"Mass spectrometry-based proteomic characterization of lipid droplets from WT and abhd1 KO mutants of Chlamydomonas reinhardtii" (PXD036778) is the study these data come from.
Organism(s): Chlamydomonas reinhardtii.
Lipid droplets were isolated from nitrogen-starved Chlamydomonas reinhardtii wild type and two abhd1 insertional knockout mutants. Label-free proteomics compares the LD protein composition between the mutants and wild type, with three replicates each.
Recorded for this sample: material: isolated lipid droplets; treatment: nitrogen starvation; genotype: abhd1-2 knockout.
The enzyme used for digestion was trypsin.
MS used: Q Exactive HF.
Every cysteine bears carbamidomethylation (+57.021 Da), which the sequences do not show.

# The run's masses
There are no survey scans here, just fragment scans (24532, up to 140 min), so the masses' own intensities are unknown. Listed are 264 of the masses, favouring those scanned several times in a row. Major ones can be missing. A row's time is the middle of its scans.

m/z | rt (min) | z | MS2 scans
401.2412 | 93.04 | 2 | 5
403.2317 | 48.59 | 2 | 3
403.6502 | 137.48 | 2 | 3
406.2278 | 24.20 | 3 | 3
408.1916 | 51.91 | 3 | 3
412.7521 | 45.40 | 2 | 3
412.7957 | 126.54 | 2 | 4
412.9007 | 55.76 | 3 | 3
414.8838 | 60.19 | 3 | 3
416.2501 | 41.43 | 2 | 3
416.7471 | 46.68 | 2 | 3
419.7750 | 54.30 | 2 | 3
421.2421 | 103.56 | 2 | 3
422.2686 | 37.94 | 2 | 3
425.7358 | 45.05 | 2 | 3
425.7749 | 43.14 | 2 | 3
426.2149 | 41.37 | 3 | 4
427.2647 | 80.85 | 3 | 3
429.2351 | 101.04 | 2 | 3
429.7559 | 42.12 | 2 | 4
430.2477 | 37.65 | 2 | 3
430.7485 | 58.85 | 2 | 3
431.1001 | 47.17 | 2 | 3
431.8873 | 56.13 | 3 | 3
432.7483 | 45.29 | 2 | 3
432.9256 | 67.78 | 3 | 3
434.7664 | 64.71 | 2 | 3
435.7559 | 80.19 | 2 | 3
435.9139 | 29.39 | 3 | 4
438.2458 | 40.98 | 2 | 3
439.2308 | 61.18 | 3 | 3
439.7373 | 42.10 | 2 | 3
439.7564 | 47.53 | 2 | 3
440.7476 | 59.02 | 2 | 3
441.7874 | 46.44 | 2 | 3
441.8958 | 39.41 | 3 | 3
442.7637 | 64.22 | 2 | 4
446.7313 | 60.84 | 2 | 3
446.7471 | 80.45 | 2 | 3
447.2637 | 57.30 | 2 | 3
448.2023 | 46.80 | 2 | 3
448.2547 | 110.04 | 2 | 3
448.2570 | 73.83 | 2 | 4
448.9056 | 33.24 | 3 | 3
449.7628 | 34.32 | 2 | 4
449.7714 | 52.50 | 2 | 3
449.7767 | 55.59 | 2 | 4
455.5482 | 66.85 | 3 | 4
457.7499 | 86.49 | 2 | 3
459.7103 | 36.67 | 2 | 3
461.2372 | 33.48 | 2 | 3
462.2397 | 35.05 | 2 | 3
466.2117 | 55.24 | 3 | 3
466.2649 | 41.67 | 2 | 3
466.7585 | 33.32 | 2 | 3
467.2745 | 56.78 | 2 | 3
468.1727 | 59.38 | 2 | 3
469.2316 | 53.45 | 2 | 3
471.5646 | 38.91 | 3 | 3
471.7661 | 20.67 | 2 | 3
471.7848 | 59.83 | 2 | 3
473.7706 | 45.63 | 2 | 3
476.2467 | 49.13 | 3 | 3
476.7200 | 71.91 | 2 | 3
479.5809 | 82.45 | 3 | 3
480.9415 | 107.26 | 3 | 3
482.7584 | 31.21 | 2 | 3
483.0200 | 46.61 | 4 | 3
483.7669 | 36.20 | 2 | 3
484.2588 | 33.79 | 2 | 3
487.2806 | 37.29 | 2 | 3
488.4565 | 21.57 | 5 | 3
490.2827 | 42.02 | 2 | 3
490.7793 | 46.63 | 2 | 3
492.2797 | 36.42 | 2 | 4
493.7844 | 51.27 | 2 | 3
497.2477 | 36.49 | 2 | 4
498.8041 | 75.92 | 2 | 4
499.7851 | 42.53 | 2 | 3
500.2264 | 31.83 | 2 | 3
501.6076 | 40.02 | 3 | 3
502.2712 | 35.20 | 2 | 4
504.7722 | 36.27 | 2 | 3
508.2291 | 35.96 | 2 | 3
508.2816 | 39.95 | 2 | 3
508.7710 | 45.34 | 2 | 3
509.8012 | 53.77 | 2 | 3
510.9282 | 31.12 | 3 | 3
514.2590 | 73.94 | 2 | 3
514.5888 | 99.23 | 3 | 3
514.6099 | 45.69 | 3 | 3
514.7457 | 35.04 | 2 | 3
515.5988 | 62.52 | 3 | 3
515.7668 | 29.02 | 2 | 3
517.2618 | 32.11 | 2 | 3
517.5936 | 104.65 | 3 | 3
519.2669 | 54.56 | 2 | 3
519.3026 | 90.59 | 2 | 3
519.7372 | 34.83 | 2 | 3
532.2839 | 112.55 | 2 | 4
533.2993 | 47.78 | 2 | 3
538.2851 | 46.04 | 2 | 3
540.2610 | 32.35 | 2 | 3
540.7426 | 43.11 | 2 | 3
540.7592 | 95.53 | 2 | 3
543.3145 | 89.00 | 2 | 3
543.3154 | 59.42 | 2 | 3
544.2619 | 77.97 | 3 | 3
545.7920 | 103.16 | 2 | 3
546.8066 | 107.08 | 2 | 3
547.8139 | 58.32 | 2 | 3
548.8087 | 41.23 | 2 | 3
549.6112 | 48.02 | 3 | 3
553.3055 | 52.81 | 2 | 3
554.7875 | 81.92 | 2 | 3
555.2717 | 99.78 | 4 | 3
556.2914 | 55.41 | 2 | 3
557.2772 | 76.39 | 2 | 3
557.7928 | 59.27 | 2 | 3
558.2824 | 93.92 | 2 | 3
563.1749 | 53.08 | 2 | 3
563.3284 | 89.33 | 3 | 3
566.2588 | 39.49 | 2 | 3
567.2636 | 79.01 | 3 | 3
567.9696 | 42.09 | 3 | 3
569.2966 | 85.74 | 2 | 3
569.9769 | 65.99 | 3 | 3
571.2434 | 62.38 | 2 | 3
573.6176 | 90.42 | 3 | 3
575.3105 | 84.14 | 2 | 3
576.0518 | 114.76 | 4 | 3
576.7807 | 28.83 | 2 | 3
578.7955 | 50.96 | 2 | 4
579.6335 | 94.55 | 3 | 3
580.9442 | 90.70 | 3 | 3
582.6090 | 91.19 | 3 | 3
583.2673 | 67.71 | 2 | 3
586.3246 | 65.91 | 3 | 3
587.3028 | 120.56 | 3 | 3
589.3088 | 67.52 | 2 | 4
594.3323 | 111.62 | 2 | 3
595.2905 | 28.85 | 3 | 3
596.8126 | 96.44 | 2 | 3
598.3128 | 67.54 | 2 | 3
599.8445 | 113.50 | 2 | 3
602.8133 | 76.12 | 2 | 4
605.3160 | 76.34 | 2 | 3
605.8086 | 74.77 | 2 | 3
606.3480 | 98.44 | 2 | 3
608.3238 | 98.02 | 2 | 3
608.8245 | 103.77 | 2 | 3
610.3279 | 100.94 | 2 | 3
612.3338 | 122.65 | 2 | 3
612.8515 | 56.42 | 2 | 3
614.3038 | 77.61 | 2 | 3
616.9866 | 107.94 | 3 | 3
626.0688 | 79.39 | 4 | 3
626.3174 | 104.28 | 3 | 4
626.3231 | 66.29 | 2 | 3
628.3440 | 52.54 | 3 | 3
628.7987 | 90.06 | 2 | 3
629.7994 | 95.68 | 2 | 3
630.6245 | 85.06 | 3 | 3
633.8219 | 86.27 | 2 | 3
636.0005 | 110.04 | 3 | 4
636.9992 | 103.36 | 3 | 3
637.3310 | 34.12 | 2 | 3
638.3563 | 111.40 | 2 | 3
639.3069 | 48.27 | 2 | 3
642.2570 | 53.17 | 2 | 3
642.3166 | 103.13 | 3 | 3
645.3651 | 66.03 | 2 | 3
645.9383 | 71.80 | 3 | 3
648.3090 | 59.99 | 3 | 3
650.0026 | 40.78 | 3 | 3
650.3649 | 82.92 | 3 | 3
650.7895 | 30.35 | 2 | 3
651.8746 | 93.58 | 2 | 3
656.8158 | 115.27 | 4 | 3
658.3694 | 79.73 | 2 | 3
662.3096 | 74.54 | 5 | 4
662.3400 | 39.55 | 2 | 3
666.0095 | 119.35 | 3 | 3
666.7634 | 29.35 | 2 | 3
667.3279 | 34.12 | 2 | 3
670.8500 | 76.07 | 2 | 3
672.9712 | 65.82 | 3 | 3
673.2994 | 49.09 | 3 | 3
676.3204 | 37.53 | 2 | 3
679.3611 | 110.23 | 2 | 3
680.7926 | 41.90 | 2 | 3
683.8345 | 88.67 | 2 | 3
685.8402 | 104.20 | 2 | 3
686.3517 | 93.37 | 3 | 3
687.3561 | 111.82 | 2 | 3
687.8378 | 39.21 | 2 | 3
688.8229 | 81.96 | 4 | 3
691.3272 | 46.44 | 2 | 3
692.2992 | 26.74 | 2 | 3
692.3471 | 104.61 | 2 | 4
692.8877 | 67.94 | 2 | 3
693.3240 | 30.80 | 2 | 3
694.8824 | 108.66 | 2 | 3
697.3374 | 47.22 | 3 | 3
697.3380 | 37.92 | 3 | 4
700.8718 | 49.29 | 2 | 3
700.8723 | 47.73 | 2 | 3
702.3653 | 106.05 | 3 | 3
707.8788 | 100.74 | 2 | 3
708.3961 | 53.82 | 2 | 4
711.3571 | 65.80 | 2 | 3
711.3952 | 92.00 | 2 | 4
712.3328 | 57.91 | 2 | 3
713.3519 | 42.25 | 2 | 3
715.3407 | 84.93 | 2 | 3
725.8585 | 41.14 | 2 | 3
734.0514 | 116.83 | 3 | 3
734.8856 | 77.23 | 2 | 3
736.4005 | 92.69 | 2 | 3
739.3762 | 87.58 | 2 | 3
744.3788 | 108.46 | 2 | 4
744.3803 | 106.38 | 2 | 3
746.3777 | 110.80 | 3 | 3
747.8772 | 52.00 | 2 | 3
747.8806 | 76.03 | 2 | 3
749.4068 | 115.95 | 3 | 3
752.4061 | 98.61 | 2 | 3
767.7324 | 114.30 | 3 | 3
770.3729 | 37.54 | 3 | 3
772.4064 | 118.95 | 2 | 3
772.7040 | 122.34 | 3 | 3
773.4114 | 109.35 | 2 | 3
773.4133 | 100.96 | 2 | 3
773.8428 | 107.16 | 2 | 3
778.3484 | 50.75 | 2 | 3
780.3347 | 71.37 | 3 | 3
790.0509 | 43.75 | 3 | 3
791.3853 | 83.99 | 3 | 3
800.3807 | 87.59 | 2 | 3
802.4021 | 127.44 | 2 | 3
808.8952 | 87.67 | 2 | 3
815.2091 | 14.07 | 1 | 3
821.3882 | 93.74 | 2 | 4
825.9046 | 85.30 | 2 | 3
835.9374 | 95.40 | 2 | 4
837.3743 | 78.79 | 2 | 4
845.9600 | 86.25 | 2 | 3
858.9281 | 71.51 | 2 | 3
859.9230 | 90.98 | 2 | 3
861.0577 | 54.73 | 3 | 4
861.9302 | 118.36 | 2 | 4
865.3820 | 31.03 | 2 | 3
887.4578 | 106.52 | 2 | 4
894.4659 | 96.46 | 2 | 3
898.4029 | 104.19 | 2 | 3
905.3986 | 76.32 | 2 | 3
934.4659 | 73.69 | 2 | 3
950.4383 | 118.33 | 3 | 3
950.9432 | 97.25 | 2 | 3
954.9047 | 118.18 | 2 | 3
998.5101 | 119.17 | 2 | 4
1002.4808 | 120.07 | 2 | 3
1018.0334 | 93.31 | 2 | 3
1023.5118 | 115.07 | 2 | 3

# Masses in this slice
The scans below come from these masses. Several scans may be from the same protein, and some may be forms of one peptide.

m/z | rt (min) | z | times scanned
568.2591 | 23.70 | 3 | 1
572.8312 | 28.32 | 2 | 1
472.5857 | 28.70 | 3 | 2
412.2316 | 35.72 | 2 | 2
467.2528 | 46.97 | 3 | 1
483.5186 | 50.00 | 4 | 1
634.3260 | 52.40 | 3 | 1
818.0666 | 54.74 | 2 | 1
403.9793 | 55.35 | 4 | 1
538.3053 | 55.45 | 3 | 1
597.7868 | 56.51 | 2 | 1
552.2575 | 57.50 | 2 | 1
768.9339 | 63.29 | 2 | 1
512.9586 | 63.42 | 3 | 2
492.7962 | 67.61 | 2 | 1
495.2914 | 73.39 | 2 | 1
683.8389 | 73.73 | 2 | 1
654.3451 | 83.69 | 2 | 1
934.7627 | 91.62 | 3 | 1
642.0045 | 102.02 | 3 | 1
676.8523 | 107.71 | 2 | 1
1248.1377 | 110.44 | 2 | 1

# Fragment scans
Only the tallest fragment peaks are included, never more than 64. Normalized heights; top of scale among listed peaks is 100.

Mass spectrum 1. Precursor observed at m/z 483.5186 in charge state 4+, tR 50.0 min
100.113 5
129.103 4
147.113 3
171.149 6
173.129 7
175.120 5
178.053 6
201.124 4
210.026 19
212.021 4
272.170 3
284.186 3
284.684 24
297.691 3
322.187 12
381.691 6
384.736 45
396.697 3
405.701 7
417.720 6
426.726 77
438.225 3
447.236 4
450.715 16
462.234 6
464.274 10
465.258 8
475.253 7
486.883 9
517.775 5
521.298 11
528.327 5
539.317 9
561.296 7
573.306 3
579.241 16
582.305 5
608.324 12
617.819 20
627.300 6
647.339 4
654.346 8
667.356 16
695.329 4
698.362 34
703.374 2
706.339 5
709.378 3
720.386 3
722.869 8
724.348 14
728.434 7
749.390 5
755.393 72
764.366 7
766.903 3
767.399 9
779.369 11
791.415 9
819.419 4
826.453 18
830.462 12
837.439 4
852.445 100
Shortlist:
1. VVSLAQVAEAHKHVETGR (confidence 0.99)
Peak identities: y1 175.120 | y4 462.234 | y5 561.296 | y6 698.362 | y7 826.453 | y9^2 517.775 | y10^2 582.305 | y11^2 617.819 | y12^2 667.356 | y14^2 766.903 | y10-H2O^2 573.306 | y13-NH3^2 722.869 | b15-NH3^2 791.415 | a2 171.149

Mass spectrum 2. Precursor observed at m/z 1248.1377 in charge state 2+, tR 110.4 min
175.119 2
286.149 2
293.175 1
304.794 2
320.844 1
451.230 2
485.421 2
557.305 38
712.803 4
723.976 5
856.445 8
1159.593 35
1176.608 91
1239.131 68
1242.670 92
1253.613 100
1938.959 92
Shortlist:
1. (+42.01)-SRPTGPSSVGVADLSSVGIEPGVER (confidence 0.60)
Peak identities: y1 175.119 | y5 557.305 | y8 856.445 | y12 1242.670 | b2 286.149 | b13 1253.613 | b20 1938.959 | p-H2O^2 1239.131

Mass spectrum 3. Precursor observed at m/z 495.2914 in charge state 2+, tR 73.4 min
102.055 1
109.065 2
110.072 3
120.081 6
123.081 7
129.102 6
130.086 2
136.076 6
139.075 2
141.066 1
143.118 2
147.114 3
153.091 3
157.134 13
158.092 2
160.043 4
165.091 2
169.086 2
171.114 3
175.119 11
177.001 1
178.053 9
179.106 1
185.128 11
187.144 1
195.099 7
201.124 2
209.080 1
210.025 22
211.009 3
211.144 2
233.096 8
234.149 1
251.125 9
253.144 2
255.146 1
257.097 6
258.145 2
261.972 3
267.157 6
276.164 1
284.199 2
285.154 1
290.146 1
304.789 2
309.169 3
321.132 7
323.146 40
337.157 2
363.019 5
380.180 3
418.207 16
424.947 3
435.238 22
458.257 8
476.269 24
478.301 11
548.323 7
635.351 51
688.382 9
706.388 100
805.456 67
Shortlist:
1. ALVASLPYR (confidence 0.99)
Peak identities: y1 175.119 | y3 435.238 | y4 548.323 | y5 635.351 | y6 706.388 | y7 805.456 | b2 185.128 | b3 284.199 | y1-NH3 158.092 | y3-NH3 418.207 | y6-H2O 688.382 | a2 157.134 | int(VA-CO) 143.118 | int(VA) 171.114 | int(SL) 201.124 | int(LP) 211.144 | int(VAS) 258.145 | imm(Y) 136.076

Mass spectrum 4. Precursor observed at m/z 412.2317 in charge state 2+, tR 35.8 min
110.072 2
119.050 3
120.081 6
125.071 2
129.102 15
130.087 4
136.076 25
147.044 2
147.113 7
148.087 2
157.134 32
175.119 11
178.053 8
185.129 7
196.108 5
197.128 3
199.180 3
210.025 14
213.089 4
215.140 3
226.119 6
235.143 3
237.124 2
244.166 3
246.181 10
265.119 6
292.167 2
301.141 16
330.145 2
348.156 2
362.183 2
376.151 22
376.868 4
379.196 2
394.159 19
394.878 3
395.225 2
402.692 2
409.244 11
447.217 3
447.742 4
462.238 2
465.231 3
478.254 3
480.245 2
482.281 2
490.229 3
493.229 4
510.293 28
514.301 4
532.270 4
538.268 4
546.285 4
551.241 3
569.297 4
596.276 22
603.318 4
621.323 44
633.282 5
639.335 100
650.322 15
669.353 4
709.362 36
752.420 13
Shortlist:
1. ALETYVK (confidence 0.99)
Peak identities: y1 147.113 | y2 246.181 | y3 409.244 | y4 510.293 | y5 639.335 | y6 752.420 | b2 185.129 | y1-H2O 129.102 | y1-NH3 130.087 | y5-H2O 621.323 | a2 157.134 | int(TY-CO) 237.124 | int(TY) 265.119 | int(ETY-H2O) 376.151 | int(ETY) 394.159 | int(ETYV) 493.229 | imm(Y) 136.076

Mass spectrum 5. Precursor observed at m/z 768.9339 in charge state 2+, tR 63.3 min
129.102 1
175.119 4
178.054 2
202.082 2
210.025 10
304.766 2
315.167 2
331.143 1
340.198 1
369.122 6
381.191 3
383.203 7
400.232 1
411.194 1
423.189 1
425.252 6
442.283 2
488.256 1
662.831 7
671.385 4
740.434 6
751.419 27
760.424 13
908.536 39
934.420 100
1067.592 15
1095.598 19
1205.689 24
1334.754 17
Shortlist:
1. NSLSARPAANLPGLR (confidence 0.90)
Peak identities: y1 175.119 | y4 442.283 | y7 740.434 | y9 908.536 | b2 202.082 | b3 315.167 | b11 1095.598 | y4-NH3 425.252 | y12-NH3 1205.689 | a11 1067.592 | p-NH3^2 760.424

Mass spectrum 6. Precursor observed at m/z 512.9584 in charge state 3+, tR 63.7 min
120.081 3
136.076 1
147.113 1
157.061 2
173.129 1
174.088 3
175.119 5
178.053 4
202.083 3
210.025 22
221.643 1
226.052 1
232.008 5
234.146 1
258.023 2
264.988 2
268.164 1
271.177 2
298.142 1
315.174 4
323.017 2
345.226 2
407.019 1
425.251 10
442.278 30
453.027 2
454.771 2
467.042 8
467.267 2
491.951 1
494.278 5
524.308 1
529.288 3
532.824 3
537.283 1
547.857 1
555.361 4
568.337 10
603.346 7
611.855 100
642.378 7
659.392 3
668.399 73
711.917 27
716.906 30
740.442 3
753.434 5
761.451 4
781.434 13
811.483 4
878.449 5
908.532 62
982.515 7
The same neutral mass as scan 5, in a different charge state and at about the same time. Recurring here: scan 5's b2, y1, y4, y7 and y9.
Shortlist:
1. NSLSARPAANLPGLR (confidence 0.99)
Peak identities: y1 175.119 | y3 345.226 | y4 442.278 | y4^2 221.643 | y5 555.361 | y7 740.442 | y8 811.483 | y9 908.532 | y9^2 454.771 | y10^2 532.824 | y11^2 568.337 | y12^2 611.855 | y13^2 668.399 | y14^2 711.917 | b2 202.083 | b6^2 315.174 | b10 982.515 | y2-NH3 271.177 | y4-NH3 425.251 | y10-NH3^2 524.308 | y12-NH3^2 603.346 | y13-H2O^2 659.392 | b3-NH3 298.142 | a2 174.088 | int(LPG) 268.164

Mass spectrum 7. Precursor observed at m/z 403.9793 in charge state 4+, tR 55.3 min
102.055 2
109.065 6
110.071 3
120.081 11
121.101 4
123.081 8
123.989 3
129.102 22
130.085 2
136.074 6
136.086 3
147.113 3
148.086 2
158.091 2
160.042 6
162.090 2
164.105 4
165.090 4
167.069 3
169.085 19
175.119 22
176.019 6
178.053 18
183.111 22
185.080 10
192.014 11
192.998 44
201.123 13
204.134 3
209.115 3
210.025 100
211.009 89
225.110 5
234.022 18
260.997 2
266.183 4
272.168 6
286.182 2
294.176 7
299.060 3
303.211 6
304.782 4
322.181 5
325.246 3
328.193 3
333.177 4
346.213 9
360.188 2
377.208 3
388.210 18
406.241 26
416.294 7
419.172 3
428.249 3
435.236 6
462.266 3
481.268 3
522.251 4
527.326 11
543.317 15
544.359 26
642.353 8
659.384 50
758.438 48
Shortlist:
1. EVADLKAQVDQLKR (confidence 0.99)
Peak identities: y1 175.119 | y2 303.211 | y3 416.294 | y4 544.359 | y5 659.384 | y6 758.438 | y9^2 543.317 | y12^3 462.266 | y1-NH3 158.091 | y2-NH3 286.182 | y4-NH3 527.326 | y5-NH3 642.353 | y7-NH3^2 435.236 | a1 102.055 | a2 201.123 | int(KAQ) 328.193 | int(ADLK) 428.249

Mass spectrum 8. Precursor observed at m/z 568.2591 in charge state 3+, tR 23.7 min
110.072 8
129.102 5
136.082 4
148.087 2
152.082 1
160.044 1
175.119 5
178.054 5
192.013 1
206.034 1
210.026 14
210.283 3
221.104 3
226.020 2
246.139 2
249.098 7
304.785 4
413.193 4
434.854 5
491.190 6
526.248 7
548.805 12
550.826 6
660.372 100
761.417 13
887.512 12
Shortlist:
1. QHCEYSHTPTSLSR (confidence 0.60)
Peak identities: y1 175.119 | y6 660.372 | y7 761.417 | b2-NH3 249.098 | imm(H) 110.072

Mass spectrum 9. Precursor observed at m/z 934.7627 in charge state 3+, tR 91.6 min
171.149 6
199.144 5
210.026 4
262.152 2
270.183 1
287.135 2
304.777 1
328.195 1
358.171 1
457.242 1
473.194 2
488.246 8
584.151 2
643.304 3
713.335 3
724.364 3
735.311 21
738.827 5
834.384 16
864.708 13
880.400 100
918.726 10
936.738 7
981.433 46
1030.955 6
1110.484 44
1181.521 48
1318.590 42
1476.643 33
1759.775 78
Shortlist:
1. VVADTGQAVSDPWGTHAEFVSCPESR (confidence 0.99)
Peak identities: y2 262.152 | y4 488.246 | y6 735.311 | y7 834.384 | y8 981.433 | y9 1110.484 | y10 1181.521 | y11 1318.590 | y13 1476.643 | y13^2 738.827 | y15 1759.775 | y15^2 880.400 | y18^2 1030.955 | b2 199.144 | b3 270.183 | b8-H2O 724.364 | a2 171.149 | int(TGQ) 287.135 | int(TGQA) 358.171

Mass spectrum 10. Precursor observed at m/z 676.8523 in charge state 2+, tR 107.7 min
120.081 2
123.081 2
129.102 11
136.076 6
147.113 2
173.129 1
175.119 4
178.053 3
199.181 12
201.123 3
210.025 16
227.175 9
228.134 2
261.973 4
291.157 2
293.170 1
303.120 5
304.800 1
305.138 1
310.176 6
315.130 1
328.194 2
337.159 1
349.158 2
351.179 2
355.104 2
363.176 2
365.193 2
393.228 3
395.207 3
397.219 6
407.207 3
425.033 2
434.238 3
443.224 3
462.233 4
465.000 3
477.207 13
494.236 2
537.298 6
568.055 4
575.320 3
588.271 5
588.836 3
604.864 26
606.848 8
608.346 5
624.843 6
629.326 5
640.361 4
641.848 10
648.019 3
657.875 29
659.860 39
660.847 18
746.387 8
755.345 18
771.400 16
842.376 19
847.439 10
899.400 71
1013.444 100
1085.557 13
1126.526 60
Shortlist:
1. LLLNGSFNW(+31.99)TR (confidence 0.85)
Peak identities: y1 175.119 | y3 494.236 | y5 755.345 | y6 842.376 | y7 899.400 | y8 1013.444 | y9 1126.526 | b2 227.175 | y3-NH3 477.207 | a2 199.181 | int(LN) 228.134 | imm(F) 120.081

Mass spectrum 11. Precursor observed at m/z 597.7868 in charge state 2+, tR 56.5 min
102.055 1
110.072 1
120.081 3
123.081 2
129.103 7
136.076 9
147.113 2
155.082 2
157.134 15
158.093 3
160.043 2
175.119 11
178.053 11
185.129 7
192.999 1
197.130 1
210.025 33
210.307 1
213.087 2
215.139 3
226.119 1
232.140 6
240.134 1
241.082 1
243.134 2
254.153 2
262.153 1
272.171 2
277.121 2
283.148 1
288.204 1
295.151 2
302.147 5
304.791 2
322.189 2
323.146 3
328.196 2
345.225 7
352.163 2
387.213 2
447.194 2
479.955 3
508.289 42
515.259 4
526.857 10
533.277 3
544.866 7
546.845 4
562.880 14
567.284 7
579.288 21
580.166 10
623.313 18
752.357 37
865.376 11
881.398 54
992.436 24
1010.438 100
Shortlist:
1. ALEEEDYLGR (confidence 0.99)
Peak identities: y1 175.119 | y2 232.140 | y3 345.225 | y4 508.289 | y5 623.313 | y6 752.357 | y7 881.398 | y8 1010.438 | b2 185.129 | y1-NH3 158.093 | y3-NH3 328.196 | y8-H2O 992.436 | a2 157.134 | int(LE-CO) 215.139 | int(LE) 243.134 | imm(E) 102.055 | imm(Y) 136.076

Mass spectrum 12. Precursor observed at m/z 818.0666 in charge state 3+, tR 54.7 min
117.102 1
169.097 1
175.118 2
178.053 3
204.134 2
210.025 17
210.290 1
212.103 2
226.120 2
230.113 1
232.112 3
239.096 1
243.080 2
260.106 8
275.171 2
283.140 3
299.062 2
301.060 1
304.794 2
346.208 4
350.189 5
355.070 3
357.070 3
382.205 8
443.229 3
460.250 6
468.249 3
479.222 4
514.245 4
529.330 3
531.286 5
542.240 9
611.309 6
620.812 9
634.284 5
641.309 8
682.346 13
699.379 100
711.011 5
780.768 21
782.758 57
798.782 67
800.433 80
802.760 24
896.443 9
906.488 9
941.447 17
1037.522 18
Shortlist:
1. VCPAGGVTGAAVDGPGGGTATPAANAAGK (confidence 0.90)
Peak identities: y2 204.134 | y3 275.171 | y4 346.208 | y5 460.250 | y6 531.286 | y8 699.379 | y8^2 350.189 | y9 800.433 | y15^2 620.812 | b2 260.106 | b6 542.240 | b7 641.309 | b11 941.447 | y5-NH3 443.229 | y8-NH3 682.346 | a2 232.112 | a6 514.245 | int(PA) 169.097 | int(GPG) 212.103 | int(PAG) 226.120 | int(TGA) 230.113 | int(PAGG) 283.140 | int(PAGGV) 382.205

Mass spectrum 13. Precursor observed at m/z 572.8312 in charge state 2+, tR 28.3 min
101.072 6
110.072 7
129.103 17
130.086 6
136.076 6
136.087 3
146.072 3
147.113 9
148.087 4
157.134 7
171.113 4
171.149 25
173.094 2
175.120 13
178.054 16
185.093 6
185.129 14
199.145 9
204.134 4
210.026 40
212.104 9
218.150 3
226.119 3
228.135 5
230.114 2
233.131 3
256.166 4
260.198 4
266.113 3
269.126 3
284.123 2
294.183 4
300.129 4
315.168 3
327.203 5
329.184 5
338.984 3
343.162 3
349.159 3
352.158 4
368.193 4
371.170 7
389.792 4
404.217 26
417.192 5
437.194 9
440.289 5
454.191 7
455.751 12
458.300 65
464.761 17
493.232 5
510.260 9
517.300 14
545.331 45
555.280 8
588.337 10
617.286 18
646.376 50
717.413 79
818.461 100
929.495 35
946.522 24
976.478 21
Shortlist:
1. VVQTATSPTIK (confidence 0.99)
Peak identities: y1 147.113 | y2 260.198 | y4 458.300 | y5 545.331 | y6 646.376 | y7 717.413 | y8 818.461 | y9 946.522 | b2 199.145 | b3 327.203 | y1-H2O 129.103 | y1-NH3 130.086 | y4-H2O 440.289 | y9-NH3 929.495 | y9-H2O^2 464.761 | a2 171.149 | int(TA) 173.094 | int(SP) 185.093 | int(QT-H2O) 212.104 | int(VQ) 228.135 | int(QT) 230.114 | int(VQT) 329.184 | imm(Q) 101.072
Likely interfering peptide: IAAANNAIAEGK (2+, m/z 571.81): b2 185.129 | y2 204.134 | b3 256.166 | y4 404.217 | y5 517.300 | y6 588.337

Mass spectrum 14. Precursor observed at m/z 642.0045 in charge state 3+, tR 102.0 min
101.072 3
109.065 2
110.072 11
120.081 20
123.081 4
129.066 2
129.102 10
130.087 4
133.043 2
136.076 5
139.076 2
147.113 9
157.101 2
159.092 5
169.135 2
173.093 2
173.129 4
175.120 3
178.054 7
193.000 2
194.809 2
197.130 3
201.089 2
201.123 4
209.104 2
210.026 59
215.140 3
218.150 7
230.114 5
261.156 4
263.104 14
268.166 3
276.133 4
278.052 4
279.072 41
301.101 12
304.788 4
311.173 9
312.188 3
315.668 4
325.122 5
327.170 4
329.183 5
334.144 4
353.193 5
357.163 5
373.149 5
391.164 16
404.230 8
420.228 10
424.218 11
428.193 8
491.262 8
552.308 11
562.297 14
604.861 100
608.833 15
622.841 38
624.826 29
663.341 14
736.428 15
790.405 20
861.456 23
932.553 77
Shortlist:
1. GAFDIGATVCPVAIKYNK (confidence 0.99)
Peak identities: y1 147.113 | y2 261.156 | y3 424.218 | y4 552.308 | y6 736.428 | y8 932.553 | b2 129.066 | b3 276.133 | b4 391.164 | y1-H2O 129.102 | y1-NH3 130.087 | b4-H2O 373.149 | a2 101.072 | int(GAT) 230.114 | int(PVA) 268.166 | int(GATV) 329.183 | int(CPVA) 428.193 | imm(F) 120.081 | imm(C(cam)) 133.043 | imm(Y) 136.076

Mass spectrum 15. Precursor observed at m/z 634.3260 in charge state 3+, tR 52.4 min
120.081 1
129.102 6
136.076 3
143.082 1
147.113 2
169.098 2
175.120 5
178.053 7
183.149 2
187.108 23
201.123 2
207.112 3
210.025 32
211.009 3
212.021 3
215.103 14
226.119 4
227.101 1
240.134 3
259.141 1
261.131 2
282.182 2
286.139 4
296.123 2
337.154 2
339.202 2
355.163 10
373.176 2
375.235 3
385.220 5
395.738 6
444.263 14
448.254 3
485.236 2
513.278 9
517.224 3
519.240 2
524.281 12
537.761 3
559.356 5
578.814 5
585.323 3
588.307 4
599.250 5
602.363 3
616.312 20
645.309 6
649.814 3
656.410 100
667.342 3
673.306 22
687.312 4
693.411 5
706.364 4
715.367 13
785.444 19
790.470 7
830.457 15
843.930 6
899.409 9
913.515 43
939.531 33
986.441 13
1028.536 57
Shortlist:
1. N(+0.98)VASVSADKDQEPALVTR (confidence 0.95)
Peak identities: y1 175.120 | y3 375.235 | y5 559.356 | y6 656.410 | y7 785.444 | y8 913.515 | y9 1028.536 | y10^2 578.814 | y13^2 715.367 | y16^2 843.930 | b2 215.103 | b3 286.139 | b4 373.176 | y2-NH3 259.141 | y8-H2O^2 448.254 | y13-H2O^2 706.364 | b4-H2O 355.163 | a2 187.108 | int(PA) 169.098 | int(VT) 201.123 | int(EP) 227.101 | int(PAL) 282.182

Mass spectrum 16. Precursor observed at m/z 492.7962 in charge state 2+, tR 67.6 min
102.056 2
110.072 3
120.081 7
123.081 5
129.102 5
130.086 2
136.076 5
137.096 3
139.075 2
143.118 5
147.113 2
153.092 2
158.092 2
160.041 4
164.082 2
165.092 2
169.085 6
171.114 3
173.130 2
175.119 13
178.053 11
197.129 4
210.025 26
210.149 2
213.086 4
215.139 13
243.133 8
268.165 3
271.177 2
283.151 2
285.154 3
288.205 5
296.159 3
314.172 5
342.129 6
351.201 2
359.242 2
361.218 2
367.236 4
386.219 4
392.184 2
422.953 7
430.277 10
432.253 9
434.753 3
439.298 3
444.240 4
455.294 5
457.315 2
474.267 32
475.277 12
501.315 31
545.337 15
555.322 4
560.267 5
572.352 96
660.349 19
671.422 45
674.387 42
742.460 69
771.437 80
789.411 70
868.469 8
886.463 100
Shortlist:
1. ELAVAAAALR (confidence 0.99)
Peak identities: y1 175.119 | y2 288.205 | y3 359.242 | y4 430.277 | y5 501.315 | y6 572.352 | y7 671.422 | y8 742.460 | b2 243.133 | b3 314.172 | y1-NH3 158.092 | y2-NH3 271.177 | b3-H2O 296.159 | a1 102.056 | a2 215.139 | int(AAAA) 285.154

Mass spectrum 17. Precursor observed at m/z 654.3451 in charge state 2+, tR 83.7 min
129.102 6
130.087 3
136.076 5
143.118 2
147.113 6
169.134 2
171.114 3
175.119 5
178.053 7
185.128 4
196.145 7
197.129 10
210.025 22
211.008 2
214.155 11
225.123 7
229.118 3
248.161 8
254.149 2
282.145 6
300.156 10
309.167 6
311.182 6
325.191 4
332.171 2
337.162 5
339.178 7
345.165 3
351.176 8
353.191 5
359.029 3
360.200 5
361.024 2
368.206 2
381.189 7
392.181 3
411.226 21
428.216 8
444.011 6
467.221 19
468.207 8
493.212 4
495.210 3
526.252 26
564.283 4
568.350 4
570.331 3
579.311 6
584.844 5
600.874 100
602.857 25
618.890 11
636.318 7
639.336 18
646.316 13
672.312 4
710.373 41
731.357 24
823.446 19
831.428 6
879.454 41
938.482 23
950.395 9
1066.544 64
Shortlist:
1. QLGADLAIDYTK (confidence 0.99)
Peak identities: y1 147.113 | y2 248.161 | y3 411.226 | y4 526.252 | y5 639.336 | y6 710.373 | y8 938.482 | y10 1066.544 | y1-H2O 129.102 | y1-NH3 130.087 | b2-NH3 225.123 | b3-NH3 282.145 | b5-H2O 467.221 | b5-NH3 468.207 | b9-H2O 879.454 | a2 214.155 | int(LG-CO) 143.118 | int(LG) 171.114 | int(LA) 185.128 | int(DL) 229.118 | int(ADL) 300.156 | int(IDY) 392.181 | imm(Y) 136.076

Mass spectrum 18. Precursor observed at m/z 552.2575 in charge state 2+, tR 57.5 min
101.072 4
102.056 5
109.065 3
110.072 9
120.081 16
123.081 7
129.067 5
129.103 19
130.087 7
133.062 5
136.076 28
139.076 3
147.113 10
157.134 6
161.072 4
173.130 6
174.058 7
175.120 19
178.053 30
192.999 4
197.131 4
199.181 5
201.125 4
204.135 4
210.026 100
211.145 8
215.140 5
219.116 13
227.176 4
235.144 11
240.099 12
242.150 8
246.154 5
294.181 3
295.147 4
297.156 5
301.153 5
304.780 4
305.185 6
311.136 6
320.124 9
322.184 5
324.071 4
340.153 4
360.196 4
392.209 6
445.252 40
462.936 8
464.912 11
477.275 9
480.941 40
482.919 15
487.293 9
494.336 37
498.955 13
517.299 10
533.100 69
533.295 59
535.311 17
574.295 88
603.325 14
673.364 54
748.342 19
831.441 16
Shortlist:
1. (+42.01)-MEQVEAQAR (confidence 0.90)
Peak identities: y1 175.120 | y2 246.154 | y4 445.252 | y5 574.295 | y6 673.364 | b1 174.058 | y7-H2O^2 392.209 | imm(Q) 101.072 | imm(E) 102.056

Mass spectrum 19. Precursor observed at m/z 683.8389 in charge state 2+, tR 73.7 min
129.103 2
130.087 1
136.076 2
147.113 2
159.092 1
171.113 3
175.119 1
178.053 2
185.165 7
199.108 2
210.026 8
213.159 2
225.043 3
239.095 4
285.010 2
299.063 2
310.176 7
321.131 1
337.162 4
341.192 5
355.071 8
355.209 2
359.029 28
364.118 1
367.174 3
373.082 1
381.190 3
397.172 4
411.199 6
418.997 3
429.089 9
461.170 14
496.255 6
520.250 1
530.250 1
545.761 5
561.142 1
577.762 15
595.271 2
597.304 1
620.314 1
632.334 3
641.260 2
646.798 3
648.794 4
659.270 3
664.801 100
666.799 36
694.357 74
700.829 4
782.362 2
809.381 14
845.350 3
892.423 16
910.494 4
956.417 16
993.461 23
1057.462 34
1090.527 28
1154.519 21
Shortlist:
1. LVPTM(+15.99)DPTWYK (confidence 0.99)
Peak identities: y1 147.113 | y2 310.176 | y3 496.255 | y4 597.304 | y5 694.357 | y6 809.381 | y7 956.417 | y8 1057.462 | y9 1154.519 | y9^2 577.762 | b2 213.159 | y1-H2O 129.103 | y1-NH3 130.087 | y7-CH4SO 892.423 | y8-CH4SO 993.461 | y9-CH4SO 1090.527 | y9-CH4SO^2 545.761 | a2 185.165 | int(TM(+15.99)D) 364.118 | int(PTM(+15.99)D) 461.170 | int(PTM(+15.99)DPT) 659.270 | imm(Y) 136.076 | imm(W) 159.092

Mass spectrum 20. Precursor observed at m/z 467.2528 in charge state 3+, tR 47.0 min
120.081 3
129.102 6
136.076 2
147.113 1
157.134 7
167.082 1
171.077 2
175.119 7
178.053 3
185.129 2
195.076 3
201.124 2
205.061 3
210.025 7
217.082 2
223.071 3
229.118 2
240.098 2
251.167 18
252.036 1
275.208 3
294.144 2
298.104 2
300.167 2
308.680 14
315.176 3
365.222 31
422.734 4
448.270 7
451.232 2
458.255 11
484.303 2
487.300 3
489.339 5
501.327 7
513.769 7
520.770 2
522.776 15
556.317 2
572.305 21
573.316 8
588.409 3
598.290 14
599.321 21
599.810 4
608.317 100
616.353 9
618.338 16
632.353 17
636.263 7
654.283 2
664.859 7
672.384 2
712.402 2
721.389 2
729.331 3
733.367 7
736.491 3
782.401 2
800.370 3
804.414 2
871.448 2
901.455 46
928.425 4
Shortlist:
1. ALASRPADMAQLR (confidence 0.99)
Peak identities: y1 175.119 | y4 487.300 | y5 618.338 | y6 733.367 | y8 901.455 | y8^2 451.232 | y11^2 608.317 | y12^2 664.859 | b2 185.129 | y9-NH3^2 520.770 | a2 157.134 | int(ASR) 315.176

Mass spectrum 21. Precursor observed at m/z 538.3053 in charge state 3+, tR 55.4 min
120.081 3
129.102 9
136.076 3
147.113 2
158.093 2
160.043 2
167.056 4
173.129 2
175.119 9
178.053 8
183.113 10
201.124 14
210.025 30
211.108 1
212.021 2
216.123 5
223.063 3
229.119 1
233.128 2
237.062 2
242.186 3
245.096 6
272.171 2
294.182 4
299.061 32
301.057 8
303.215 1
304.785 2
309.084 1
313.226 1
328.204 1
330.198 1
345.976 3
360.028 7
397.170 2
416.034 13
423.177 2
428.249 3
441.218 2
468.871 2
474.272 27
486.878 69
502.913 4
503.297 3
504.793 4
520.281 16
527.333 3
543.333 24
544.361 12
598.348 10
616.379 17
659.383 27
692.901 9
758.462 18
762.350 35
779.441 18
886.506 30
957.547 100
The same neutral mass as scan 7, in a different charge state and at about the same time. The peaks in common include scan 7's y1, y2, y4 and y5.
Shortlist:
1. EVADLKAQVDQLKR (confidence 0.99)
Peak identities: y1 175.119 | y2 303.215 | y4 544.361 | y5 659.383 | y5^2 330.198 | y6 758.462 | y7 886.506 | y8 957.547 | y9^2 543.333 | y12^2 692.901 | b2 229.119 | y1-NH3 158.093 | y4-NH3 527.333 | b2-H2O 211.108 | b4-H2O 397.170 | a2 201.124 | int(LKA) 313.226 | int(ADLK) 428.249

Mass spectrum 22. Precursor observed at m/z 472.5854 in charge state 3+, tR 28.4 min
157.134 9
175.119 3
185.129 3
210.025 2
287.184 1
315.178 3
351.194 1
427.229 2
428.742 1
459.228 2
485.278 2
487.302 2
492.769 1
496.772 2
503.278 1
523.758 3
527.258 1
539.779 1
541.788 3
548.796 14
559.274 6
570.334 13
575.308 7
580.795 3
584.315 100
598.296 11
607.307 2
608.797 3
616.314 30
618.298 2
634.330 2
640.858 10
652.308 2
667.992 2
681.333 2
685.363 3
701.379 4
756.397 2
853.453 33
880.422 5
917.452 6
Compared with scan 20, this peptide measures about 16.00 Da heavier. The peaks in common include scan 20's b2, y1 and y4. Shifted by that mass, divided by the ion's charge: scan 20's y5 to 634.330, y8 to 917.452, y8^2 to 459.228, y11^2 to 616.314.
Shortlist:
1. ALASRPADM(+15.99)AQLR (confidence 0.99)
Peak identities: y1 175.119 | y4 487.302 | y5 634.330 | y8 917.452 | y8^2 459.228 | y10^2 580.795 | y11^2 616.314 | b2 185.129 | y5-CH4SO 570.334 | y6-CH4SO 685.363 | y7-CH4SO 756.397 | y8-CH4SO 853.453 | y8-CH4SO^2 427.229 | y10-CH4SO^2 548.796 | y11-CH4SO^2 584.315 | y11-H2O^2 607.307 | a2 157.134 | int(ASR) 315.178

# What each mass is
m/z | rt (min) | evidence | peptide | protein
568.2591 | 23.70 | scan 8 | QHCEYSHTPTSLSR (uncertain) | CHLREDRAFT_190403, if the peptide is right
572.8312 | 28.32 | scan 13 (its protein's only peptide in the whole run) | VVQTATSPTIK | RRM domain-containing protein (A0A2K3DU90) (rests on one peptide)
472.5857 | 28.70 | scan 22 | ALASRPADM(+15.99)AQLR | ELMO domain-containing protein (A0A2K3D5R4)
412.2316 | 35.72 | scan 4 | ALETYVK | Uncharacterized protein (A8HP72)
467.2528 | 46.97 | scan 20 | ALASRPADMAQLR | ELMO domain-containing protein (A0A2K3D5R4)
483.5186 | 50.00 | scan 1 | VVSLAQVAEAHKHVETGR | Enoyl reductase (ER) domain-containing protein (A0A2K3DQP6)
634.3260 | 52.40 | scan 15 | N(+0.98)VASVSADKDQEPALVTR | Glycerol-3-phosphate acyltransferase (H9CTH0)
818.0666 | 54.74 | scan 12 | VCPAGGVTGAAVDGPGGGTATPAANAAGK | 1-alkyl-2-acetylglycerophosphocholine esterase (A0A2K3D2Z9)
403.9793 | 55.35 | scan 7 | EVADLKAQVDQLKR | CHLREDRAFT_190403
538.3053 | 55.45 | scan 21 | EVADLKAQVDQLKR | CHLREDRAFT_190403
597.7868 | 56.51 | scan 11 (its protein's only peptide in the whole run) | ALEEEDYLGR | Uncharacterized protein (A0A2K3D8A3) (rests on one peptide)
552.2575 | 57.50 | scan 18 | (+42.01)-MEQVEAQAR | Uncharacterized protein (A0A2K3D5A5)
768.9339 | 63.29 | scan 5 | NSLSARPAANLPGLR | Glycerol-3-phosphate acyltransferase (H9CTH0)
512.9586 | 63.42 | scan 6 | NSLSARPAANLPGLR | Glycerol-3-phosphate acyltransferase (H9CTH0)
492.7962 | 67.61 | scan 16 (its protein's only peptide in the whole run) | ELAVAAAALR | Steroid 5-alpha reductase C-terminal domain-containing protein (A0A2K3DRR3) (rests on one peptide)
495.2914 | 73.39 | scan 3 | ALVASLPYR | Uncharacterized protein (A0A2K3D5A5)
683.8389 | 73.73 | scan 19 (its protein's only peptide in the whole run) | LVPTM(+15.99)DPTWYK | Uncharacterized protein (A8IE17) (rests on one peptide)
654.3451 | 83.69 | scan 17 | QLGADLAIDYTK | Enoyl reductase (ER) domain-containing protein (A0A2K3DQP6)
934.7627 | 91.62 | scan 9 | VVADTGQAVSDPWGTHAEFVSCPESR | Enoyl reductase (ER) domain-containing protein (A0A2K3DQP6)
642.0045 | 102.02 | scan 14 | GAFDIGATVCPVAIKYNK | Glycerol-3-phosphate acyltransferase (H9CTH0)
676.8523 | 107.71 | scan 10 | LLLNGSFNW(+31.99)TR | CHLREDRAFT_190403
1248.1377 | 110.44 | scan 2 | (+42.01)-SRPTGPSSVGVADLSSVGIEPGVER (uncertain) | 1-alkyl-2-acetylglycerophosphocholine esterase (A0A2K3D2Z9), if the peptide is right

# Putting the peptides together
- Scans 1, 9 and 17: 3 peptides of Enoyl reductase (ER) domain-containing protein (CHLRE_06g297400v5, A0A2K3DQP6). These scans cover residues 87-112, 189-200 and 311-328 of its 362 residues.
- Scans 3 and 18: 2 peptides of Uncharacterized protein (CHLRE_12g537641v5, A0A2K3D5A5). These scans cover residues 1-9 and 452-460 of its 541 residues.
- Scans 5, 6, 14 and 15: 3 peptides of Glycerol-3-phosphate acyltransferase (CHLRE_06g273250v5, H9CTH0). These scans cover residues 15-47 and 293-310 of its 456 residues.
- Scans 7, 10 and 21: 2 peptides of Mitochondrial cardiolipin hydrolase (CHLREDRAFT_190403, A8IW99). These scans cover residues 23-36 and 179-189 of its 223 residues. Scan 8 may belong here too.